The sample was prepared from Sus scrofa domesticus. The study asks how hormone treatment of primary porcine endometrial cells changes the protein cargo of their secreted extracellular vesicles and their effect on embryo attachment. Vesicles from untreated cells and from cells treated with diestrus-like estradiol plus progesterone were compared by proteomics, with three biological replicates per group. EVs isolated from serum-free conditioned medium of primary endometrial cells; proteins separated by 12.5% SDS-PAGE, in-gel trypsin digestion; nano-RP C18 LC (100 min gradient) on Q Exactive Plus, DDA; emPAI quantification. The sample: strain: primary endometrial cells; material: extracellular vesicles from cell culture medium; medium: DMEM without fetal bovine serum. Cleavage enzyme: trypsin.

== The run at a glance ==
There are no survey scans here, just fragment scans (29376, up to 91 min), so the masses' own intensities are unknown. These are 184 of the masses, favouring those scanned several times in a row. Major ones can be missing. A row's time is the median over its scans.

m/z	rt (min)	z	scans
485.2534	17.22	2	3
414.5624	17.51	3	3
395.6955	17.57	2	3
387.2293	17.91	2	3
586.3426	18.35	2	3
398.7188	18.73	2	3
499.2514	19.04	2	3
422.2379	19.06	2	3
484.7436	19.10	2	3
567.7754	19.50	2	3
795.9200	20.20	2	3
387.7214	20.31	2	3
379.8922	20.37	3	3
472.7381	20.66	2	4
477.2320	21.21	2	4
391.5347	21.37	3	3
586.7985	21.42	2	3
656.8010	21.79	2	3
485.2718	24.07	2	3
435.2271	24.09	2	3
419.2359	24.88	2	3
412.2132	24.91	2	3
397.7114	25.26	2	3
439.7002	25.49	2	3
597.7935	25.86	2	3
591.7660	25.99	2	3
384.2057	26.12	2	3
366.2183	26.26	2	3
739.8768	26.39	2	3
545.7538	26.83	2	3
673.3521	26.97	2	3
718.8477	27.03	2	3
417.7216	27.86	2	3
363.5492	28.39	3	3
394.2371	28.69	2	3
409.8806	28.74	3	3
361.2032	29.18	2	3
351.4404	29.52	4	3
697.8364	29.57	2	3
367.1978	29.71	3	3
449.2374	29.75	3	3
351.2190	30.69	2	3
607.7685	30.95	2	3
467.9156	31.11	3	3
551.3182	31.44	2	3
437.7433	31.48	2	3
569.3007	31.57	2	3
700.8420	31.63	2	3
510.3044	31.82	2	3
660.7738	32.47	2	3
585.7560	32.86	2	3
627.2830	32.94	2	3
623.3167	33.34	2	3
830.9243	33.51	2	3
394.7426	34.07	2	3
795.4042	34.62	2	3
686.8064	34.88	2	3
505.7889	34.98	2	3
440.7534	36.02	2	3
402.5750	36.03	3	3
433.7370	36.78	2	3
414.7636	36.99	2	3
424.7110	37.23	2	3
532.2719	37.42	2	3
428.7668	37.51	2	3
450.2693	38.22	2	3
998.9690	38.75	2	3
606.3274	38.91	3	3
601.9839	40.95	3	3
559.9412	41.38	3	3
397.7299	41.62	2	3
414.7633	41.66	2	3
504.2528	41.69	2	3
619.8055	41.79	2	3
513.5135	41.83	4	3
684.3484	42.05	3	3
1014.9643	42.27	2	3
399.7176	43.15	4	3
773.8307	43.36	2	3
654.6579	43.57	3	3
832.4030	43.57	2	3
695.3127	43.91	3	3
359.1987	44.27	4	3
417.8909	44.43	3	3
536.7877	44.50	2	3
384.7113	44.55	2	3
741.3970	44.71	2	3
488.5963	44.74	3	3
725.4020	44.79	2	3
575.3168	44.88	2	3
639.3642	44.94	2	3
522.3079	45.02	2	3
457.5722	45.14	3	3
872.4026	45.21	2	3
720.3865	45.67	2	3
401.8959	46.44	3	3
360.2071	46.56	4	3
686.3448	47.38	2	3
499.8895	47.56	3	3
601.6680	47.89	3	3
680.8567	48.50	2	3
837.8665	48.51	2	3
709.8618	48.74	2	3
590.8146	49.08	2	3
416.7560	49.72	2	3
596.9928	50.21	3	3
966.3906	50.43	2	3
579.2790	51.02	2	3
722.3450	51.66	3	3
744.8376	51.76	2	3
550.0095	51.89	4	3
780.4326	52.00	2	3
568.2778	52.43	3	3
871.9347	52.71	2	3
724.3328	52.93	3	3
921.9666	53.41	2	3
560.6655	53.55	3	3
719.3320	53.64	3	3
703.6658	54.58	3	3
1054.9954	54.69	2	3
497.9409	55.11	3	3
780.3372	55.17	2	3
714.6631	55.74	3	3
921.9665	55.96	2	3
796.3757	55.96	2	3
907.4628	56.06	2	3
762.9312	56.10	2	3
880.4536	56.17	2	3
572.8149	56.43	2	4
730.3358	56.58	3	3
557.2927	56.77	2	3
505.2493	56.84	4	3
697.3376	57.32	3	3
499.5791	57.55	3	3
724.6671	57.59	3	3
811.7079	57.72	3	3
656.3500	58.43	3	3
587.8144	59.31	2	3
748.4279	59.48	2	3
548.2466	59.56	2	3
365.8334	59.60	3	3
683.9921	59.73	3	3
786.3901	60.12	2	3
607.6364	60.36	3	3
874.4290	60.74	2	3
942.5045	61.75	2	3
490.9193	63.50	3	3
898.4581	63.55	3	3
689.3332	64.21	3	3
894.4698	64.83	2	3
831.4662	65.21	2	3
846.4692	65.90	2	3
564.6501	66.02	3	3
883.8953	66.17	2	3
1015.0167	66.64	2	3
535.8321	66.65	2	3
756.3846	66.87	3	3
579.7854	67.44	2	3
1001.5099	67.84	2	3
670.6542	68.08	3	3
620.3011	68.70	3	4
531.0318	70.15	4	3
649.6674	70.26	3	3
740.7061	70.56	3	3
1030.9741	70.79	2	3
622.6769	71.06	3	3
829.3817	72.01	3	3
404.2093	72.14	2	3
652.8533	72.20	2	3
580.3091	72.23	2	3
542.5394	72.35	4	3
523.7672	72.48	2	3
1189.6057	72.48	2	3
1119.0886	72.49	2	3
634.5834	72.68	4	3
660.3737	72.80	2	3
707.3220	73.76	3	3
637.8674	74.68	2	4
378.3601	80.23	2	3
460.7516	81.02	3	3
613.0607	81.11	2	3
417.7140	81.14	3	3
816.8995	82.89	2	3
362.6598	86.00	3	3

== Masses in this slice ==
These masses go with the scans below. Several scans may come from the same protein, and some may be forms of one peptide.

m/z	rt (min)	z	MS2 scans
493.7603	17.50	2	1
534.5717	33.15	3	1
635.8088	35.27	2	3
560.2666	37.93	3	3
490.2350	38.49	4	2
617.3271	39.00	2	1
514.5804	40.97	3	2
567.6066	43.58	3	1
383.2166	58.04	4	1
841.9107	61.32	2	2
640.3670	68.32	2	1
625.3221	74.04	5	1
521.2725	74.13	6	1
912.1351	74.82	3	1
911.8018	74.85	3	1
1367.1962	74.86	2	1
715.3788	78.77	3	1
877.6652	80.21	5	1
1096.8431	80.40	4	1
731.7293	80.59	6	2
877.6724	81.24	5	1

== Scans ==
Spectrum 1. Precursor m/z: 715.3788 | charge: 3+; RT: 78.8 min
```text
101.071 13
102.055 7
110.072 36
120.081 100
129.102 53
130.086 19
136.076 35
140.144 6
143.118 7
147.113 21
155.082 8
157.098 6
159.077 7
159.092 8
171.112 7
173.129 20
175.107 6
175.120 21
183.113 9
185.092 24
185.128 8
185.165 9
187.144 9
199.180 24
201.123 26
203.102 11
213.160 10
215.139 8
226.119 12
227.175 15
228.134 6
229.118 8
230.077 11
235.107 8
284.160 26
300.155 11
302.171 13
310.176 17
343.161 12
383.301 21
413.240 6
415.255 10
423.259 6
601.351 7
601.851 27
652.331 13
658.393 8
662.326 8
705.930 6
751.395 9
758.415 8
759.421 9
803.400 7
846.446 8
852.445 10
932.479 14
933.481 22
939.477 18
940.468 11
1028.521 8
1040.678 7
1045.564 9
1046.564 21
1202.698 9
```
Top hit: TTVLLADINDFSTVNDIYK with an M+2 precursor
Posterior probability: 0.85
Could also be: anything else [0.15]
Interpreted peaks:
120.081 → Imm-F
129.102 → y1-H2O
130.086 → y1-NH3
136.076 → Imm-Y
147.113 → y1
175.107 → a2
185.092 → b2-H2O
203.102 → b2
284.160 → b3-H2O
300.155 → LAD internal
302.171 → b3
310.176 → y2
343.161 → DIN internal
413.240 → LLAD internal
415.255 → b4
423.259 → y3
652.331 → y5
751.395 → y6
852.445 → y7
939.477 → y8

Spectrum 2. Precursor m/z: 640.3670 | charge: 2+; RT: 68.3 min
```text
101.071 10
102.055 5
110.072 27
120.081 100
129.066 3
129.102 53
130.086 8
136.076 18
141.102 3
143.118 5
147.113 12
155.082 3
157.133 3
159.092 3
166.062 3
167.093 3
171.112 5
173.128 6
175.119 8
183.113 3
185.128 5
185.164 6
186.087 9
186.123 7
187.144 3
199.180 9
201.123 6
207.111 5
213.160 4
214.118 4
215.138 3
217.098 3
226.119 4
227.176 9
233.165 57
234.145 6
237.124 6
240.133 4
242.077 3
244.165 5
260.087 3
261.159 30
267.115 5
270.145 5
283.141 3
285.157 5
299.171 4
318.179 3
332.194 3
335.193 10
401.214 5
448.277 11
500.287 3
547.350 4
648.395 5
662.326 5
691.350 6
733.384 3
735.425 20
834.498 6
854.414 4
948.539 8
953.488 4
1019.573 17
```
Top hit: FLANVSTVLTSK
Posterior probability: 0.99
Interpreted peaks:
120.081 → Imm-F
129.102 → y1-H2O
130.086 → y1-NH3
147.113 → y1
157.133 → LA-CO internal
173.128 → TV-CO internal
183.113 → TV-H2O internal
185.128 → LA internal
185.164 → VL-CO internal
186.087 → AN internal
186.123 → NV-CO internal
187.144 → LT-CO internal
201.123 → TV internal
213.160 → VL internal
214.118 → NV internal
215.138 → LT internal
233.165 → a2
234.145 → y2
261.159 → b2
285.157 → ANV internal
299.171 → LAN internal
332.194 → b3
335.193 → y3
448.277 → y4
547.350 → y5
648.395 → y6
733.384 → b7
735.425 → y7
834.498 → y8
948.539 → y9
1019.573 → y10

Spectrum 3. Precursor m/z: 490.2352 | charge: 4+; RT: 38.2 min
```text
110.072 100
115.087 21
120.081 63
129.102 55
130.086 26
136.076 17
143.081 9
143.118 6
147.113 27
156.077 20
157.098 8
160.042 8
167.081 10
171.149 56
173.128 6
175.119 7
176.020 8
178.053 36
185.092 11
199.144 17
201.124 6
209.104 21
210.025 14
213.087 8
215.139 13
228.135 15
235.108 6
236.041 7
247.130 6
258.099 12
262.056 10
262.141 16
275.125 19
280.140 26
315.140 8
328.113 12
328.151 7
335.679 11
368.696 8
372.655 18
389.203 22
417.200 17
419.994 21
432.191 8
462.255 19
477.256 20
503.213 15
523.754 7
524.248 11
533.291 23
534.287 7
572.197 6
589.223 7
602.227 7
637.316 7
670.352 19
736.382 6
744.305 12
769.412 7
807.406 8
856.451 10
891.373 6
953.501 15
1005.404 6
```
Top hit: AAHHPDDFNPSVHASLDK
Posterior probability: 0.99
Interpreted peaks:
110.072 → Imm-H
115.087 → a2
120.081 → Imm-F
129.102 → y1-H2O
130.086 → y1-NH3
143.081 → b2
147.113 → y1
157.098 → PS-CO internal
167.081 → PS-H2O internal
173.128 → SL-CO internal
185.092 → PS internal
201.124 → SL internal
209.104 → b4++
213.087 → PD internal
247.130 → HH-CO internal
262.141 → y2
275.125 → HH internal
280.140 → b3
315.140 → b6++
328.113 → PDD internal
335.679 → y6++
372.655 → b7++
389.203 → a4
417.200 → b4
462.255 → y4
477.256 → y9++
503.213 → b9++
533.291 → y5
589.223 → PDDFN internal
670.352 → y6
744.305 → b7
769.412 → y7
856.451 → y8
891.373 → b8
953.501 → y9
1005.404 → b9

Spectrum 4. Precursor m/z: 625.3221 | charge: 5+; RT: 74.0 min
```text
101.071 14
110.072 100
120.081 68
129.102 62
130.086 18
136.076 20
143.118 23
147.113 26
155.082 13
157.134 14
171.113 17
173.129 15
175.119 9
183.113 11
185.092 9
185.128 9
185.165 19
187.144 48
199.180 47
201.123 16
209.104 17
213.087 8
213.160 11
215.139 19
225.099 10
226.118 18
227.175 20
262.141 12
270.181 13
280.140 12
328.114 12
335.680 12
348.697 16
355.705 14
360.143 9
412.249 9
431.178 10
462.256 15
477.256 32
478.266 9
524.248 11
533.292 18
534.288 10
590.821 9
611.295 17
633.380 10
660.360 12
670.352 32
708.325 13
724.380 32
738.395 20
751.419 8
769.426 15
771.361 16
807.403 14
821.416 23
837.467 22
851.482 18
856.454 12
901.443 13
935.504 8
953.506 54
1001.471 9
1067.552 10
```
Top hit: LLSHC[+71.0371]LLVTLAAHHPDDFNPSVHASLDK with an M+1 precursor
Posterior probability: 0.90
Interpreted peaks:
110.072 → Imm-H
120.081 → Imm-F
129.102 → y1-H2O
130.086 → y1-NH3
147.113 → y1
157.134 → LA-CO internal
173.129 → LS-CO internal
183.113 → LS-H2O internal
185.092 → PS internal
185.128 → LA internal
185.165 → LV-CO internal
187.144 → TL-CO internal
199.180 → a2
201.123 → LS internal
209.104 → AH internal
213.087 → PD internal
213.160 → LV internal
215.139 → TL internal
225.099 → SH internal
227.175 → b2
262.141 → y2
280.140 → AAH internal
328.114 → PDD internal
335.680 → y6++
462.256 → y4
477.256 → y9++
533.292 → y5
670.352 → y6
738.395 → b6
769.426 → y7
771.361 → y14++
851.482 → b7
856.454 → y8
935.504 → y9-H2O
953.506 → y9
1067.552 → y10

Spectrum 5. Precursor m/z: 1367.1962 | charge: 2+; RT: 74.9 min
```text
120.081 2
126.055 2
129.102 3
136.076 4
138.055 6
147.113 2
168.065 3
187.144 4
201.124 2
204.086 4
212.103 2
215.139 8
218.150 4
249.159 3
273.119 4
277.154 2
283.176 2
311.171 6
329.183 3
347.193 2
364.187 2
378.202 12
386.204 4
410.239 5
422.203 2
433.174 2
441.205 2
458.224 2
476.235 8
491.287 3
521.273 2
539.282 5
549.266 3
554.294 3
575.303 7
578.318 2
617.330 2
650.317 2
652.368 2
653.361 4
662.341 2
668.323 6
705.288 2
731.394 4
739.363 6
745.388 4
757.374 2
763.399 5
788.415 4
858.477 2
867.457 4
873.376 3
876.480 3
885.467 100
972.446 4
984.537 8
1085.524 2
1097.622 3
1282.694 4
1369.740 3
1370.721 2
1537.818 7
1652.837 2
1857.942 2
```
Top hit: TIYISGQIGM[Oxidation]DPASGQLVPGGVVEEAK with an M+1 precursor
Posterior probability: 0.99
Interpreted peaks:
129.102 → y1-H2O
136.076 → Imm-Y
147.113 → y1
187.144 → a2
201.124 → y2-NH3
212.103 → PGG internal
215.139 → b2
218.150 → y2
249.159 → IY-CO internal
273.119 → SGQ internal
277.154 → IY internal
311.171 → VPGG internal
329.183 → y3-H2O
347.193 → y3
364.187 → YIS internal
378.202 → b3
386.204 → ISGQ internal
410.239 → PGGVV internal
433.174 → IGM[Oxidation]D internal
441.205 → PASGQ internal
458.224 → y4-H2O
476.235 → y4
491.287 → b4
539.282 → PGGVVE internal
554.294 → PASGQL internal
575.303 → y5
578.318 → b5
617.330 → b6-H2O
731.394 → y7
745.388 → b7-H2O
763.399 → b7
788.415 → y8
858.477 → b8-H2O
867.457 → y9-H2O
876.480 → b8
885.467 → y9
984.537 → y10
1097.622 → y11
1282.694 → y13
1369.740 → y14
1537.818 → y16
1652.837 → y17

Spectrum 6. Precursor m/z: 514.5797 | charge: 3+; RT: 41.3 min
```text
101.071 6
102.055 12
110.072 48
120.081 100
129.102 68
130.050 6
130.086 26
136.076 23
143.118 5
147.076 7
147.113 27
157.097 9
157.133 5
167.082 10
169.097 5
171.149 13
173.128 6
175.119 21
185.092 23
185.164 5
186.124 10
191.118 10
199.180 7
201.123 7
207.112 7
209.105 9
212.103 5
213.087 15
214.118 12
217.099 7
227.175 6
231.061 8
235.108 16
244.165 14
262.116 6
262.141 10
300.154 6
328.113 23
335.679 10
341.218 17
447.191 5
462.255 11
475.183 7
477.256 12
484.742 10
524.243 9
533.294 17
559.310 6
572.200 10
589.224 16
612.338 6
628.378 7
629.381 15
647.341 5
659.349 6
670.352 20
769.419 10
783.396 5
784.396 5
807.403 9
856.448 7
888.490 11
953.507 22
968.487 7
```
Against scan 3, the neutral mass is about 416.19 Da lighter. The peaks in common include that scan's y4, y5, y6, y6++, y7, y8, y9 and y9++. Shifted by that mass: that scan's b7 to 328.113 (b3 here), b8 to 475.183 (b4 here), b9 to 589.224 (b5 here).
Top hit: PDDFNPSVHASLDK
Posterior probability: 0.99
Interpreted peaks:
110.072 → Imm-H
120.081 → Imm-F
129.102 → y1-H2O
130.086 → y1-NH3
147.113 → y1
173.128 → SL-CO internal
185.092 → a2
201.123 → SL internal
209.105 → HA internal
212.103 → NP internal
213.087 → b2
231.061 → DD internal
262.141 → y2
328.113 → b3
335.679 → y6++
462.255 → y4
475.183 → b4
477.256 → y9++
533.294 → y5
572.200 → b5-NH3
589.224 → b5
670.352 → y6
769.419 → y7
856.448 → y8
953.507 → y9

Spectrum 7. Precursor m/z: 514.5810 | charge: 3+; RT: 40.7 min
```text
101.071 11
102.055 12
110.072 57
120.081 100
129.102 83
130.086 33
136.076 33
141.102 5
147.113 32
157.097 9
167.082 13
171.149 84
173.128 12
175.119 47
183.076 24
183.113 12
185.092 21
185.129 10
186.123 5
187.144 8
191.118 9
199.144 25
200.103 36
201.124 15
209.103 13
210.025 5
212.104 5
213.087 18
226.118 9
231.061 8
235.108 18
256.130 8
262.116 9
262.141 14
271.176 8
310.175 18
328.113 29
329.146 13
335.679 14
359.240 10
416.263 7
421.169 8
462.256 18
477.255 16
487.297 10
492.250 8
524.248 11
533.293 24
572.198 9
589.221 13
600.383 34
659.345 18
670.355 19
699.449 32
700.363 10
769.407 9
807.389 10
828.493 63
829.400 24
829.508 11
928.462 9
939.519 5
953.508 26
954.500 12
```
Same precursor as scan 6. Recurring here: that scan's y1, y2, y4, y5, y6, y6++, y9 and y9++.
Top hit: PDDFNPSVHASLDK
Posterior probability: 0.99
Interpreted peaks:
110.072 → Imm-H
120.081 → Imm-F
129.102 → y1-H2O
130.086 → y1-NH3
147.113 → y1
185.092 → a2
213.087 → b2
262.141 → y2
328.113 → b3
335.679 → y6++
462.256 → y4
477.255 → y9++
533.293 → y5
572.198 → b5-NH3
589.221 → b5
670.355 → y6
953.508 → y9

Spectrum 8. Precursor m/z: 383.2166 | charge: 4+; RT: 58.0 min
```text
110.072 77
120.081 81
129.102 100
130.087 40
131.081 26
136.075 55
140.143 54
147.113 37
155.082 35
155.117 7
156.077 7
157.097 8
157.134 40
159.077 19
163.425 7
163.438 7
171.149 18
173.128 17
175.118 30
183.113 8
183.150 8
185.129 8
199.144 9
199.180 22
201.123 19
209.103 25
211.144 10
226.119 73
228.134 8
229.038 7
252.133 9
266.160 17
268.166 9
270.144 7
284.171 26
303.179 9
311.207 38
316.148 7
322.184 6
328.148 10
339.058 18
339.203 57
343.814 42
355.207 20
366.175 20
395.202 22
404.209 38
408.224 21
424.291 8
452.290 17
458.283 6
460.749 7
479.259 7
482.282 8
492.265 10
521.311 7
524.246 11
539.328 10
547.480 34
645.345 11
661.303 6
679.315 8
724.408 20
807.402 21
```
Top hit: LPGALSALSDLHAHK
Posterior probability: 0.99
Interpreted peaks:
110.072 → Imm-H
129.102 → y1-H2O
130.087 → y1-NH3
147.113 → y1
183.150 → a2
211.144 → b2
226.119 → PGA internal
266.160 → y2-H2O
268.166 → b3
284.171 → y2
303.179 → y5++
311.207 → a4
316.148 → LSD internal
339.203 → b4
355.207 → y3
366.175 → DLH internal
395.202 → y7-H2O++
404.209 → y7++
424.291 → a5
452.290 → b5
460.749 → y8++
492.265 → y4
521.311 → b6-H2O
539.328 → b6
807.402 → y7

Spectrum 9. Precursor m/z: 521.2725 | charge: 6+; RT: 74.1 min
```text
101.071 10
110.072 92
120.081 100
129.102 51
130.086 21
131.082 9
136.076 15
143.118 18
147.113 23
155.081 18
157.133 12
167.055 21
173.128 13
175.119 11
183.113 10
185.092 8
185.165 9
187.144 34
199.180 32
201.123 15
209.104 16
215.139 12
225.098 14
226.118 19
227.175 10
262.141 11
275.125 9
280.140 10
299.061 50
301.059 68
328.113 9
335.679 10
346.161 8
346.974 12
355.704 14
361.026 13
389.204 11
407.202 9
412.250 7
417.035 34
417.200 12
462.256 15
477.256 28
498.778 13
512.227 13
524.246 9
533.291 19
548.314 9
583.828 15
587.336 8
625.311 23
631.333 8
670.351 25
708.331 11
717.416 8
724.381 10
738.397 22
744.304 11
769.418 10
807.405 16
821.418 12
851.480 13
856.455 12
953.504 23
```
Top hit: LLSHC[+71.0371]LLVTLAAHHPDDFNPSVHASLDK with an M+1 precursor
Posterior probability: 0.90
Interpreted peaks:
110.072 → Imm-H
120.081 → Imm-F
129.102 → y1-H2O
130.086 → y1-NH3
147.113 → y1
173.128 → LS-CO internal
183.113 → LS-H2O internal
185.092 → PS internal
187.144 → TL-CO internal
199.180 → a2
201.123 → LS internal
209.104 → AH internal
215.139 → TL internal
225.098 → SH internal
227.175 → b2
262.141 → y2
275.125 → HH internal
280.140 → AAH internal
328.113 → PDD internal
335.679 → y6++
346.161 → AHH internal
417.200 → AAHH internal
462.256 → y4
477.256 → y9++
512.227 → LSHC[+71.0371] internal
533.291 → y5
625.311 → b5
670.351 → y6
738.397 → b6
769.418 → y7
851.480 → b7
856.455 → y8
953.504 → y9

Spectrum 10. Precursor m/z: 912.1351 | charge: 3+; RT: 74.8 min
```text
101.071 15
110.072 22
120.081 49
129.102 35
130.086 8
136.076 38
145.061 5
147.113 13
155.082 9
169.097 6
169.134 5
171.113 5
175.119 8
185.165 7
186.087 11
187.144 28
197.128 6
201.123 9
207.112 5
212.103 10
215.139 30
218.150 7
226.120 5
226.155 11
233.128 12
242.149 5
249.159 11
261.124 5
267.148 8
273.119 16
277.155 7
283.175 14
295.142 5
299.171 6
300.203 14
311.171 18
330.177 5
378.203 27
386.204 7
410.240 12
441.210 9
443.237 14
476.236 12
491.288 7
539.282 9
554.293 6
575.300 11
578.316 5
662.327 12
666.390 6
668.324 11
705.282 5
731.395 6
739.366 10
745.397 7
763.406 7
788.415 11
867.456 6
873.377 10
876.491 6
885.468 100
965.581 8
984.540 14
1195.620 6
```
Top hit: TIYISGQIGM[Oxidation]DPASGQLVPGGVVEEAK with an M+2 precursor
Posterior probability: 0.95
Interpreted peaks:
101.071 → Imm-Q
129.102 → y1-H2O
130.086 → y1-NH3
136.076 → Imm-Y
145.061 → SG internal
147.113 → y1
155.082 → PG internal
169.097 → PA internal
171.113 → IG internal
186.087 → GQ internal
187.144 → a2
197.128 → b2-H2O
201.123 → y2-NH3
212.103 → PGG internal
215.139 → b2
218.150 → y2
242.149 → QI internal
249.159 → IY-CO internal
273.119 → SGQ internal
277.155 → IY internal
299.171 → GQI internal
311.171 → VPGG internal
378.203 → b3
386.204 → ISGQ internal
410.240 → PGGVV internal
441.210 → PASGQ internal
443.237 → y9++
476.236 → y4
491.288 → b4
539.282 → PGGVVE internal
554.293 → PASGQL internal
575.300 → y5
578.316 → b5
731.395 → y7
763.406 → b7
788.415 → y8
867.456 → y9-H2O
876.491 → b8
885.468 → y9
984.540 → y10

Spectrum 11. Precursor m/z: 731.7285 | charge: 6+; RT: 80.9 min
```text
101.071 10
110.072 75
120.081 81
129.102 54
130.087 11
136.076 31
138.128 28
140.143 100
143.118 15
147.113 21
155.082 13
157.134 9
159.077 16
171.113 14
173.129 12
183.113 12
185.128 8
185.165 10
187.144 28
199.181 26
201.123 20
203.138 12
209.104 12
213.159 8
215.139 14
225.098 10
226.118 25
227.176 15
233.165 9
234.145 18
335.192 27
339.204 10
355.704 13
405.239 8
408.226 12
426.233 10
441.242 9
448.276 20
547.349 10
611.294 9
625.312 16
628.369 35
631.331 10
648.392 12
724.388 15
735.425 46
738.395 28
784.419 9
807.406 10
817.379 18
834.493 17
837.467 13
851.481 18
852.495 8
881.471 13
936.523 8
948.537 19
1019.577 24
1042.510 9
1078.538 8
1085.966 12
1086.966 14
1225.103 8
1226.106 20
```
Top hit: LLSHC[+71.0371]LLVTLAAHHPDDFNPSVHASLDKFLANVSTVLTSK with an M+3 precursor
Posterior probability: 0.85
Could also be: LLSHC[+71.0371]LLVTLAAHHPDDFN[+0.9840]PSVHASLDKFLANVSTVLTSK with an M+2 precursor [0.05]
The extra dalton could be deamidation or an isotope peak.
Interpreted peaks, taking the likeliest candidate:
110.072 → Imm-H
120.081 → Imm-F
129.102 → y1-H2O
130.087 → y1-NH3
147.113 → y1
199.181 → a2
227.176 → b2
234.145 → y2
335.192 → y3
448.276 → y4
547.349 → y5
625.312 → b5
648.392 → y6
735.425 → y7
738.395 → b6
834.493 → y8
851.481 → b7
948.537 → y9
1019.577 → y10

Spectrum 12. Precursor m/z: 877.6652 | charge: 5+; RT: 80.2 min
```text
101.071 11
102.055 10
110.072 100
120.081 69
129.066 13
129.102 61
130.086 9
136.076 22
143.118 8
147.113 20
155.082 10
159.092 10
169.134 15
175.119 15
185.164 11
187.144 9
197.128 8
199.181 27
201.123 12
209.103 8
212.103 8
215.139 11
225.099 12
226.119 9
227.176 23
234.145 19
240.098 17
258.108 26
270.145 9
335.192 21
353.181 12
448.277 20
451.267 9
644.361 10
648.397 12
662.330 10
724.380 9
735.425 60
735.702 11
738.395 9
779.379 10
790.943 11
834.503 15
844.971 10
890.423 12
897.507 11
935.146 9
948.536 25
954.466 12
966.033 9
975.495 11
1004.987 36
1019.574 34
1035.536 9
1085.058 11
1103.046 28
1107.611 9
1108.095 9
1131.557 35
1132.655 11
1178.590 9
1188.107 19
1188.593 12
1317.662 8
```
Top hit: LLSHC[+71.0371]LLVTLAAHHPDDFNPSVHASLDKFLANVSTVLTSK with an M+2 precursor
Posterior probability: 0.80
Could also be: LLSHC[+71.0371]LLVTLAAHHPDDFN[+0.9840]PSVHASLDKFLANVSTVLTSK with an M+1 precursor [0.10]
The extra dalton could be deamidation or an isotope peak.
Interpreted peaks, taking the likeliest candidate:
110.072 → Imm-H
120.081 → Imm-F
129.102 → y1-H2O
130.086 → y1-NH3
147.113 → y1
187.144 → TL-CO internal
197.128 → TL-H2O internal
199.181 → a2
201.123 → LS internal
209.103 → AH internal
212.103 → NP internal
215.139 → TL internal
225.099 → SH internal
227.176 → b2
234.145 → y2
335.192 → y3
448.277 → y4
451.267 → b4
644.361 → y18+++
648.397 → y6
735.425 → y7
738.395 → b6
790.943 → b14++
897.507 → y17++
948.536 → y9
966.033 → y18++
1019.574 → y10
1085.058 → b19++
1107.611 → y21++
1132.655 → y11

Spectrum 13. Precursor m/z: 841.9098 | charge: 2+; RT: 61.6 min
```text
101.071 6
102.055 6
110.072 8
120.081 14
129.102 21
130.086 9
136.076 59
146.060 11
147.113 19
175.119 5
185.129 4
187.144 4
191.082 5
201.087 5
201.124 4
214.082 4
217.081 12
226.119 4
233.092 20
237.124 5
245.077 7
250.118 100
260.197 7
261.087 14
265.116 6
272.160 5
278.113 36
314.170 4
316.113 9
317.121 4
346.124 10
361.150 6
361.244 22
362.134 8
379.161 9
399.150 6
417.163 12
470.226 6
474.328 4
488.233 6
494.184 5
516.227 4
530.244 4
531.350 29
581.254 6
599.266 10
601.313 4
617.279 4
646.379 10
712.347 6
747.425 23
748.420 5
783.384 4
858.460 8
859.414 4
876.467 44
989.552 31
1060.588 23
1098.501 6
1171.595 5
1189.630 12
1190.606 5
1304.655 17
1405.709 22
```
Top hit: NYTDEAIETDGLTIK
Posterior probability: 0.99
Interpreted peaks:
102.055 → Imm-E
129.102 → y1-H2O
130.086 → y1-NH3
136.076 → Imm-Y
147.113 → y1
185.129 → AI internal
201.087 → EA internal
217.081 → TD internal
245.077 → DE internal
250.118 → a2
260.197 → y2
261.087 → b2-NH3
272.160 → GLT internal
278.113 → b2
314.170 → EAI internal
316.113 → DEA internal
346.124 → TDE internal
361.150 → b3-H2O
361.244 → y3
362.134 → b3-NH3
379.161 → b3
417.163 → TDEA internal
474.328 → y4
494.184 → b4
531.350 → y5
646.379 → y6
747.425 → y7
858.460 → y8-H2O
876.467 → y8
989.552 → y9
1060.588 → y10
1189.630 → y11
1304.655 → y12
1405.709 → y13

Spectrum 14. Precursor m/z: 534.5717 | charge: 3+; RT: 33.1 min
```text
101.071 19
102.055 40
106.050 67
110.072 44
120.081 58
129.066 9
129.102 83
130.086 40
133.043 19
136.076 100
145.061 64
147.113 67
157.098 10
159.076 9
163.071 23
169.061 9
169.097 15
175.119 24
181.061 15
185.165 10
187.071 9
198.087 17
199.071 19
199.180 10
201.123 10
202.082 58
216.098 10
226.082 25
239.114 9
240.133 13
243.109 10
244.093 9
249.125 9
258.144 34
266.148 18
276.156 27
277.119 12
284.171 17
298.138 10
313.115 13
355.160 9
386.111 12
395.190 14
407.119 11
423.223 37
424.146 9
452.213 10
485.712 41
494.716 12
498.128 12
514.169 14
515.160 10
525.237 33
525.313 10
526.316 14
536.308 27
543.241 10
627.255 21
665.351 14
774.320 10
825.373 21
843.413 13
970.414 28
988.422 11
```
Top hit: YNTHHTFSPPAEGGS
Posterior probability: 0.90
Interpreted peaks:
102.055 → Imm-E
106.050 → y1
110.072 → Imm-H
120.081 → Imm-F
136.076 → Imm-Y
145.061 → y2-H2O
163.071 → y2
202.082 → y3-H2O
226.082 → EGG-H2O internal
244.093 → EGG internal
266.148 → PPA internal
298.138 → PAE internal
355.160 → PAEG internal
395.190 → PPAE internal
452.213 → PPAEG internal
485.712 → b8-H2O++
494.716 → b8++
543.241 → b9++
970.414 → b8-H2O
988.422 → b8

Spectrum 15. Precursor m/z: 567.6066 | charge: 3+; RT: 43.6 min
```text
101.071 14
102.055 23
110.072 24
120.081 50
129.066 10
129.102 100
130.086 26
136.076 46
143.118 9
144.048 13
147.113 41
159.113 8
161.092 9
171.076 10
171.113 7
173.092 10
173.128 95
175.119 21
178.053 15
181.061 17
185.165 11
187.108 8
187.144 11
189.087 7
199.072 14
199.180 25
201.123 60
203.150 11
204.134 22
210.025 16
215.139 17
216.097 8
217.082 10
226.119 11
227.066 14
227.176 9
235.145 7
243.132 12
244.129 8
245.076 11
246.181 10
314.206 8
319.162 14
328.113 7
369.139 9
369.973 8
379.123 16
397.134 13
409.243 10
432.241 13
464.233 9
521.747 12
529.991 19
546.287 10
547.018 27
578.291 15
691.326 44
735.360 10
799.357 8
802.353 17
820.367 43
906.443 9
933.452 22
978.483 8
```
Top hit: EDTSLLDKM[Oxidation]QDYVK
Posterior probability: 0.99
Interpreted peaks:
101.071 → Imm-Q
102.055 → a1
129.102 → y1-H2O
130.086 → y1-NH3
136.076 → Imm-Y
147.113 → y1
217.082 → a2
227.066 → b2-H2O
245.076 → b2
246.181 → y2
314.206 → SLL internal
328.113 → b3-H2O
409.243 → y3
464.233 → y7++
521.747 → y8++
546.287 → y9-CH4SO++
578.291 → y9++
799.357 → y6
978.483 → y8-CH4SO

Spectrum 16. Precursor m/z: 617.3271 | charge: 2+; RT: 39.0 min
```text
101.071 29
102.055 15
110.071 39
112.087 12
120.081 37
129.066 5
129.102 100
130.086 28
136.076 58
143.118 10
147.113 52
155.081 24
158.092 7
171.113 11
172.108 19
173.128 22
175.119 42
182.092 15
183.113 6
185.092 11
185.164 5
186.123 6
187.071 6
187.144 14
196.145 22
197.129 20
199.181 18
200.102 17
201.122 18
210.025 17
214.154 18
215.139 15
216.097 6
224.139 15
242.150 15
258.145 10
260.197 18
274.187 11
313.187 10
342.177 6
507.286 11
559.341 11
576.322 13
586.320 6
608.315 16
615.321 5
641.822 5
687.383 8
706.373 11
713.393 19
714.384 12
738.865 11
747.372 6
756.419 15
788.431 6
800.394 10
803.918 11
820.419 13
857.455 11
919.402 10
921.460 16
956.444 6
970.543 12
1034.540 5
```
Top hit: QALTNM[Oxidation]GEILK
Posterior probability: 0.99
Interpreted peaks:
101.071 → a1
102.055 → Imm-E
129.102 → y1-H2O
130.086 → y1-NH3
147.113 → y1
172.108 → a2
182.092 → b2-H2O
200.102 → b2
260.197 → y2
313.187 → b3
559.341 → y5
608.315 → parent-H2O++
706.373 → y6
756.419 → y7-CH4SO
820.419 → y7
921.460 → y8
956.444 → b9-H2O
1034.540 → y9

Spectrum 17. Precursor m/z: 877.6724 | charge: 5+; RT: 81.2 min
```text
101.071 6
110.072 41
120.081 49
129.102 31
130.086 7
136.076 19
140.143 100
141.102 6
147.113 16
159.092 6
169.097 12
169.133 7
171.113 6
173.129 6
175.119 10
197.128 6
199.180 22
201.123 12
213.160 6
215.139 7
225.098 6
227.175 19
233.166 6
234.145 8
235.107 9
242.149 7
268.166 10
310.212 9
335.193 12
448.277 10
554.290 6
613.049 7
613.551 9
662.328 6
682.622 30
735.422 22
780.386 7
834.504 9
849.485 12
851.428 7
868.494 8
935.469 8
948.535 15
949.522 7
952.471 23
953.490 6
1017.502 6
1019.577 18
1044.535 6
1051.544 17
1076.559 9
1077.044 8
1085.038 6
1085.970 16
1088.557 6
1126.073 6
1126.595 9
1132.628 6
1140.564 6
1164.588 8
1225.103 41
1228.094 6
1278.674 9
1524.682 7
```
Top hit: LLSHC[+71.0371]LLVTLAAHHPDDFNPSVHASLDKFLANVSTVLTSK with an M+2 precursor
Posterior probability: 0.85
Could also be: anything else [0.15]
Interpreted peaks:
110.072 → Imm-H
120.081 → Imm-F
129.102 → y1-H2O
130.086 → y1-NH3
147.113 → y1
159.092 → y3-H2O++
199.180 → a2
227.175 → b2
234.145 → y2
335.193 → y3
448.277 → y4
735.422 → y7
948.535 → y9
1019.577 → y10
1085.038 → b19++

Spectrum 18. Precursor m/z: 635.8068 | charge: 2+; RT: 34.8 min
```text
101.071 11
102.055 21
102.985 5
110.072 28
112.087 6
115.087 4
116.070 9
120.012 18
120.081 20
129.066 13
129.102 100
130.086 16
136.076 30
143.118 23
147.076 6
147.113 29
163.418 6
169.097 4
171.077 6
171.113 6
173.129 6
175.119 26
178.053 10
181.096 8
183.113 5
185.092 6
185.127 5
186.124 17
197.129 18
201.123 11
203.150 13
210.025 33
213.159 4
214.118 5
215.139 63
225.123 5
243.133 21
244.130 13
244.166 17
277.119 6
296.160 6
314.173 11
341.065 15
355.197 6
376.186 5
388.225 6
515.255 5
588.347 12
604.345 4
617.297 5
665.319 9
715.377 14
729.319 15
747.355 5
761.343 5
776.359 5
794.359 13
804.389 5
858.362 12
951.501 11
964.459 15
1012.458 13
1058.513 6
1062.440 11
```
Top hit: EIAVEYNTM[Oxidation]GK
Posterior probability: 0.90
Interpreted peaks:
102.055 → a1
129.102 → y1-H2O
130.086 → y1-NH3
136.076 → Imm-Y
147.113 → y1
186.124 → y2-H2O
215.139 → a2
225.123 → b2-H2O
243.133 → b2
296.160 → b3-H2O
314.173 → b3
665.319 → y6-CH4SO
729.319 → y6
858.362 → y7

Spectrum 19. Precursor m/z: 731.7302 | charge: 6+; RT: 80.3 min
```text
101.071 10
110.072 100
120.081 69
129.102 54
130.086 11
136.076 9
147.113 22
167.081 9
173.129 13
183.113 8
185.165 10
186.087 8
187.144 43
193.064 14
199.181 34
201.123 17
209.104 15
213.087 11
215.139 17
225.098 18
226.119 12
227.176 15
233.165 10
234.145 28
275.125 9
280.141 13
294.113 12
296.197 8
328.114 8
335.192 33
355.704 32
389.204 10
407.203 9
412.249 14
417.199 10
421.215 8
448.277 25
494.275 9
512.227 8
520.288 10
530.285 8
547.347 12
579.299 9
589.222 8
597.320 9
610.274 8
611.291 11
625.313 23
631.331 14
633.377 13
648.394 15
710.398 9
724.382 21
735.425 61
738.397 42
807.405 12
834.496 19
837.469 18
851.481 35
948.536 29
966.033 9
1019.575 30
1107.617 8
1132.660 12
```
Top hit: LLSHC[+71.0371]LLVTLAAHHPDDFNPSVHASLDKFLANVSTVLTSK with an M+3 precursor
Posterior probability: 0.80
Could also be: LLSHC[+71.0371]LLVTLAAHHPDDFN[+0.9840]PSVHASLDKFLANVSTVLTSK with an M+2 precursor [0.05]
The extra dalton could be deamidation or an isotope peak.
Interpreted peaks, taking the likeliest candidate:
110.072 → Imm-H
120.081 → Imm-F
129.102 → y1-H2O
130.086 → y1-NH3
147.113 → y1
173.129 → LS-CO internal
183.113 → LS-H2O internal
186.087 → AN internal
187.144 → TL-CO internal
199.181 → a2
201.123 → LS internal
209.104 → AH internal
213.087 → PD internal
215.139 → TL internal
225.098 → SH internal
227.176 → b2
234.145 → y2
275.125 → HH internal
280.141 → AAH internal
296.197 → b3-H2O
328.114 → PDD internal
335.192 → y3
417.199 → AAHH internal
448.277 → y4
512.227 → LSHC[+71.0371] internal
547.347 → y5
589.222 → PDDFN internal
597.320 → a5
625.313 → b5
648.394 → y6
710.398 → a6
735.425 → y7
738.397 → b6
834.496 → y8
851.481 → b7
948.536 → y9
966.033 → y18++
1019.575 → y10
1107.617 → y21++
1132.660 → y11

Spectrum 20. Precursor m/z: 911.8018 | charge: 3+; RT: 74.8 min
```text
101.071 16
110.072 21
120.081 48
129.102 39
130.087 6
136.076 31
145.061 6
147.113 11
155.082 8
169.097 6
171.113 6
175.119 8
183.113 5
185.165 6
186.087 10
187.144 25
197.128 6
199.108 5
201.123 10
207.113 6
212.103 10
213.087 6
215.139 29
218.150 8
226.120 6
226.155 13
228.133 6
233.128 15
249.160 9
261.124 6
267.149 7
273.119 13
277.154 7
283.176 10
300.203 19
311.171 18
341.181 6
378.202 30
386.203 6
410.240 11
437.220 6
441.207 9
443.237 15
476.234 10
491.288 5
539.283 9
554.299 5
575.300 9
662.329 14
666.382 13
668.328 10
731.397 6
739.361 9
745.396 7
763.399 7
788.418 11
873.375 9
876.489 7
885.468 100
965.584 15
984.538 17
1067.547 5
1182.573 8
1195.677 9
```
Top hit: TIYISGQIGM[Oxidation]DPASGQLVPGGVVEEAK with an M+1 precursor
Posterior probability: 0.95
Interpreted peaks:
101.071 → Imm-Q
129.102 → y1-H2O
130.087 → y1-NH3
136.076 → Imm-Y
145.061 → SG internal
147.113 → y1
155.082 → PG internal
169.097 → PA internal
171.113 → IG internal
186.087 → GQ internal
187.144 → a2
197.128 → b2-H2O
201.123 → y2-NH3
212.103 → PGG internal
213.087 → DP internal
215.139 → b2
218.150 → y2
249.160 → IY-CO internal
273.119 → SGQ internal
277.154 → IY internal
311.171 → VPGG internal
378.202 → b3
386.203 → y8-NH3++
410.240 → PGGVV internal
441.207 → PASGQ internal
443.237 → y9++
476.234 → y4
491.288 → b4
539.283 → PGGVVE internal
575.300 → y5
731.397 → y7
745.396 → b7-H2O
763.399 → b7
788.418 → y8
876.489 → b8
885.468 → y9
984.538 → y10

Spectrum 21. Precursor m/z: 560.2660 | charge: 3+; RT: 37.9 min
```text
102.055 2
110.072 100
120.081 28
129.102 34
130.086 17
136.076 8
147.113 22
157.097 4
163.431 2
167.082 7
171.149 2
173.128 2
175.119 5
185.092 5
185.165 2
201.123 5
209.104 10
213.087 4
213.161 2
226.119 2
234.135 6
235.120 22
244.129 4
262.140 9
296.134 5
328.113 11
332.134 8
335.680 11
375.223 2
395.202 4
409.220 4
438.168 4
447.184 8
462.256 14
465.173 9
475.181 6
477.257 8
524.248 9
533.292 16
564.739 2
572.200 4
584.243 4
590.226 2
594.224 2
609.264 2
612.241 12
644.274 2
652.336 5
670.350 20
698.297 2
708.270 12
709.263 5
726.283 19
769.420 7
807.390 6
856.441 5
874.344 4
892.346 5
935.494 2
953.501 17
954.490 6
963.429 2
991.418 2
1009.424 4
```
Against scan 7, this peptide measures about 137.05 Da heavier. Shared peaks include that scan's y1, y2, y4, y5, y6, y6++, y9 and y9++. Shifted by that mass: scan 7's b3 to 465.173 (b4 here), b5 to 726.283 (b6 here).
Top hit: HPDDFNPSVHASLDK
Posterior probability: 0.99
Interpreted peaks:
110.072 → Imm-H
120.081 → Imm-F
129.102 → y1-H2O
130.086 → y1-NH3
147.113 → y1
157.097 → PS-CO internal
167.082 → PS-H2O internal
173.128 → SL-CO internal
185.092 → PS internal
201.123 → SL internal
209.104 → HA internal
213.087 → PD internal
235.120 → b2
244.129 → y2-H2O
262.140 → y2
296.134 → HAS internal
328.113 → PDD internal
332.134 → b3-H2O
335.680 → y6++
375.223 → y3
395.202 → SVHA internal
409.220 → HASL internal
462.256 → y4
465.173 → b4
475.181 → PDDF internal
477.257 → y9++
533.292 → y5
584.243 → a5
594.224 → b5-H2O
609.264 → b11++
612.241 → b5
644.274 → b12-NH3++
652.336 → y6-H2O
670.350 → y6
708.270 → b6-H2O
709.263 → b6-NH3
726.283 → b6
769.420 → y7
935.494 → y9-H2O
953.501 → y9
991.418 → b9-H2O

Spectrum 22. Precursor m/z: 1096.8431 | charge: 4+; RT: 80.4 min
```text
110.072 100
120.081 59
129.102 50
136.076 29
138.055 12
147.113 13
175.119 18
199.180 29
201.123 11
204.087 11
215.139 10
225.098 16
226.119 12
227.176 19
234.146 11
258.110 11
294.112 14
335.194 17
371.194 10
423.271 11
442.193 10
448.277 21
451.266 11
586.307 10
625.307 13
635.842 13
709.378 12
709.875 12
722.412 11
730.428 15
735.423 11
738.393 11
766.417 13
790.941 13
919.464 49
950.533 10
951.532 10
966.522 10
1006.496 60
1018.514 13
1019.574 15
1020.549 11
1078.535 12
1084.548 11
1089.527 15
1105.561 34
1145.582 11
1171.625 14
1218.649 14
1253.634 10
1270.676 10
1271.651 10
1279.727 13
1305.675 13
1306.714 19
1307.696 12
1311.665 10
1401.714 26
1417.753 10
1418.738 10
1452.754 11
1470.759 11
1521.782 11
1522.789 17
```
Top hit: LLSHC[+71.0371]LLVTLAAHHPDDFNPSVHASLDKFLANVSTVLTSK with an M+2 precursor
Posterior probability: 0.85
Could also be: anything else [0.15]
Interpreted peaks:
110.072 → Imm-H
120.081 → Imm-F
129.102 → y1-H2O
147.113 → y1
199.180 → a2
227.176 → b2
234.146 → y2
335.194 → y3
423.271 → a4
448.277 → y4
451.266 → b4
625.307 → b5
722.412 → b13++
735.423 → y7
738.393 → b6
790.941 → b14++
1019.574 → y10
1145.582 → b31+++
1279.727 → y12
1401.714 → y26++

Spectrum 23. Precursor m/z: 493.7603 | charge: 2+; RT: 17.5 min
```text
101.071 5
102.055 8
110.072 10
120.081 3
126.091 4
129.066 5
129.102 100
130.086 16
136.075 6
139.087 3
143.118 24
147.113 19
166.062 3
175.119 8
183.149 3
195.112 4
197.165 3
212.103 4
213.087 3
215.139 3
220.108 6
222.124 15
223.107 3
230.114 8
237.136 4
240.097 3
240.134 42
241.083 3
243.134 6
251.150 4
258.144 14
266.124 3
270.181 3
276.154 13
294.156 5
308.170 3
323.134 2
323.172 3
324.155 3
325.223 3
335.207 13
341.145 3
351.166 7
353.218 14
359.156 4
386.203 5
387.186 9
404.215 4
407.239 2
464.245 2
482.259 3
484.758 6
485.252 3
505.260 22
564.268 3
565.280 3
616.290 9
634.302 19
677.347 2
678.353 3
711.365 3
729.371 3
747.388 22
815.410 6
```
Top hit: [Gln->pyro-Glu]-QKLETQEK
Posterior probability: 0.99
Interpreted peaks:
101.071 → Imm-Q
102.055 → Imm-E
129.102 → y1-H2O
130.086 → y1-NH3
147.113 → y1
212.103 → TQ-H2O internal
215.139 → LE-CO internal
222.124 → b2-H2O
223.107 → b2-NH3
230.114 → TQ internal
240.134 → b2
243.134 → LE internal
258.144 → y2-H2O
276.154 → y2
325.223 → a3
335.207 → b3-H2O
341.145 → ETQ-H2O internal
353.218 → b3
359.156 → ETQ internal
386.203 → y3-H2O
387.186 → y3-NH3
404.215 → y3
464.245 → b4-H2O
482.259 → b4
484.758 → parent-H2O++
485.252 → parent-NH3++
505.260 → y4
616.290 → y5-H2O
634.302 → y5
711.365 → b6
729.371 → y6-H2O
747.388 → y6

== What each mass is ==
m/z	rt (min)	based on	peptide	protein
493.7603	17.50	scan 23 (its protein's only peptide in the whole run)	[Gln->pyro-Glu]-QKLETQEK	Charged multivesicular body protein 2A (A0A4X1W957) (rests on one peptide)
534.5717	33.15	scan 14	YNTHHTFSPPAEGGS	UPK3BL2
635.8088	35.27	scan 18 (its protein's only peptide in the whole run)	EIAVEYNTM[Oxidation]GK	SEMA6A (rests on one peptide)
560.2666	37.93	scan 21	HPDDFNPSVHASLDK	HBA (or a close relative)
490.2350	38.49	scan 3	AAHHPDDFNPSVHASLDK	HBA (or a close relative)
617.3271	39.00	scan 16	QALTNM[Oxidation]GEILK	RIDA
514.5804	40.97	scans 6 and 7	PDDFNPSVHASLDK	HBA (or a close relative)
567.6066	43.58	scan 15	EDTSLLDKM[Oxidation]QDYVK	APOC3
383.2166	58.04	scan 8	LPGALSALSDLHAHK	HBA (or a close relative)
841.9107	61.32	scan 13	NYTDEAIETDGLTIK	PSMA7
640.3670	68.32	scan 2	FLANVSTVLTSK	HBA (or a close relative)
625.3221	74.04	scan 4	LLSHC[+71.0371]LLVTLAAHHPDDFNPSVHASLDK with an M+1 precursor	HBA (or a close relative)
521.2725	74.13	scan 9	LLSHC[+71.0371]LLVTLAAHHPDDFNPSVHASLDK with an M+1 precursor	HBA (or a close relative)
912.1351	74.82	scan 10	TIYISGQIGM[Oxidation]DPASGQLVPGGVVEEAK with an M+2 precursor	RIDA
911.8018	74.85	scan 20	TIYISGQIGM[Oxidation]DPASGQLVPGGVVEEAK with an M+1 precursor	RIDA
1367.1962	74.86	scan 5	TIYISGQIGM[Oxidation]DPASGQLVPGGVVEEAK with an M+1 precursor	RIDA
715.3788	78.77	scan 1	TTVLLADINDFSTVNDIYK with an M+2 precursor	RIDA
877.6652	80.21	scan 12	LLSHC[+71.0371]LLVTLAAHHPDDFNPSVHASLDKFLANVSTVLTSK with an M+2 precursor (uncertain)	HBA (or a close relative)
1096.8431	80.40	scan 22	LLSHC[+71.0371]LLVTLAAHHPDDFNPSVHASLDKFLANVSTVLTSK with an M+2 precursor	HBA (or a close relative)
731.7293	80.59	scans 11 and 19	LLSHC[+71.0371]LLVTLAAHHPDDFNPSVHASLDKFLANVSTVLTSK with an M+3 precursor	HBA (or a close relative)
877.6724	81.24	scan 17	LLSHC[+71.0371]LLVTLAAHHPDDFNPSVHASLDKFLANVSTVLTSK with an M+2 precursor	HBA (or a close relative)

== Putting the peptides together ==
- Scans 1, 5, 10, 16 and 20: 3 peptides of 2-iminobutanoate/2-iminopropanoate deaminase (RIDA, A0A8D0NPR8). These scans cover residues 30-67 and 79-97 of its 137 residues.
- Scans 2, 3, 4, 6, 7, 8, 9, 11, 12, 17, 19, 21 and 22: 7 peptides of Hemoglobin subunit alpha (HBA, P01965). These scans cover residues 76-90 and 100-139 of its 141 residues.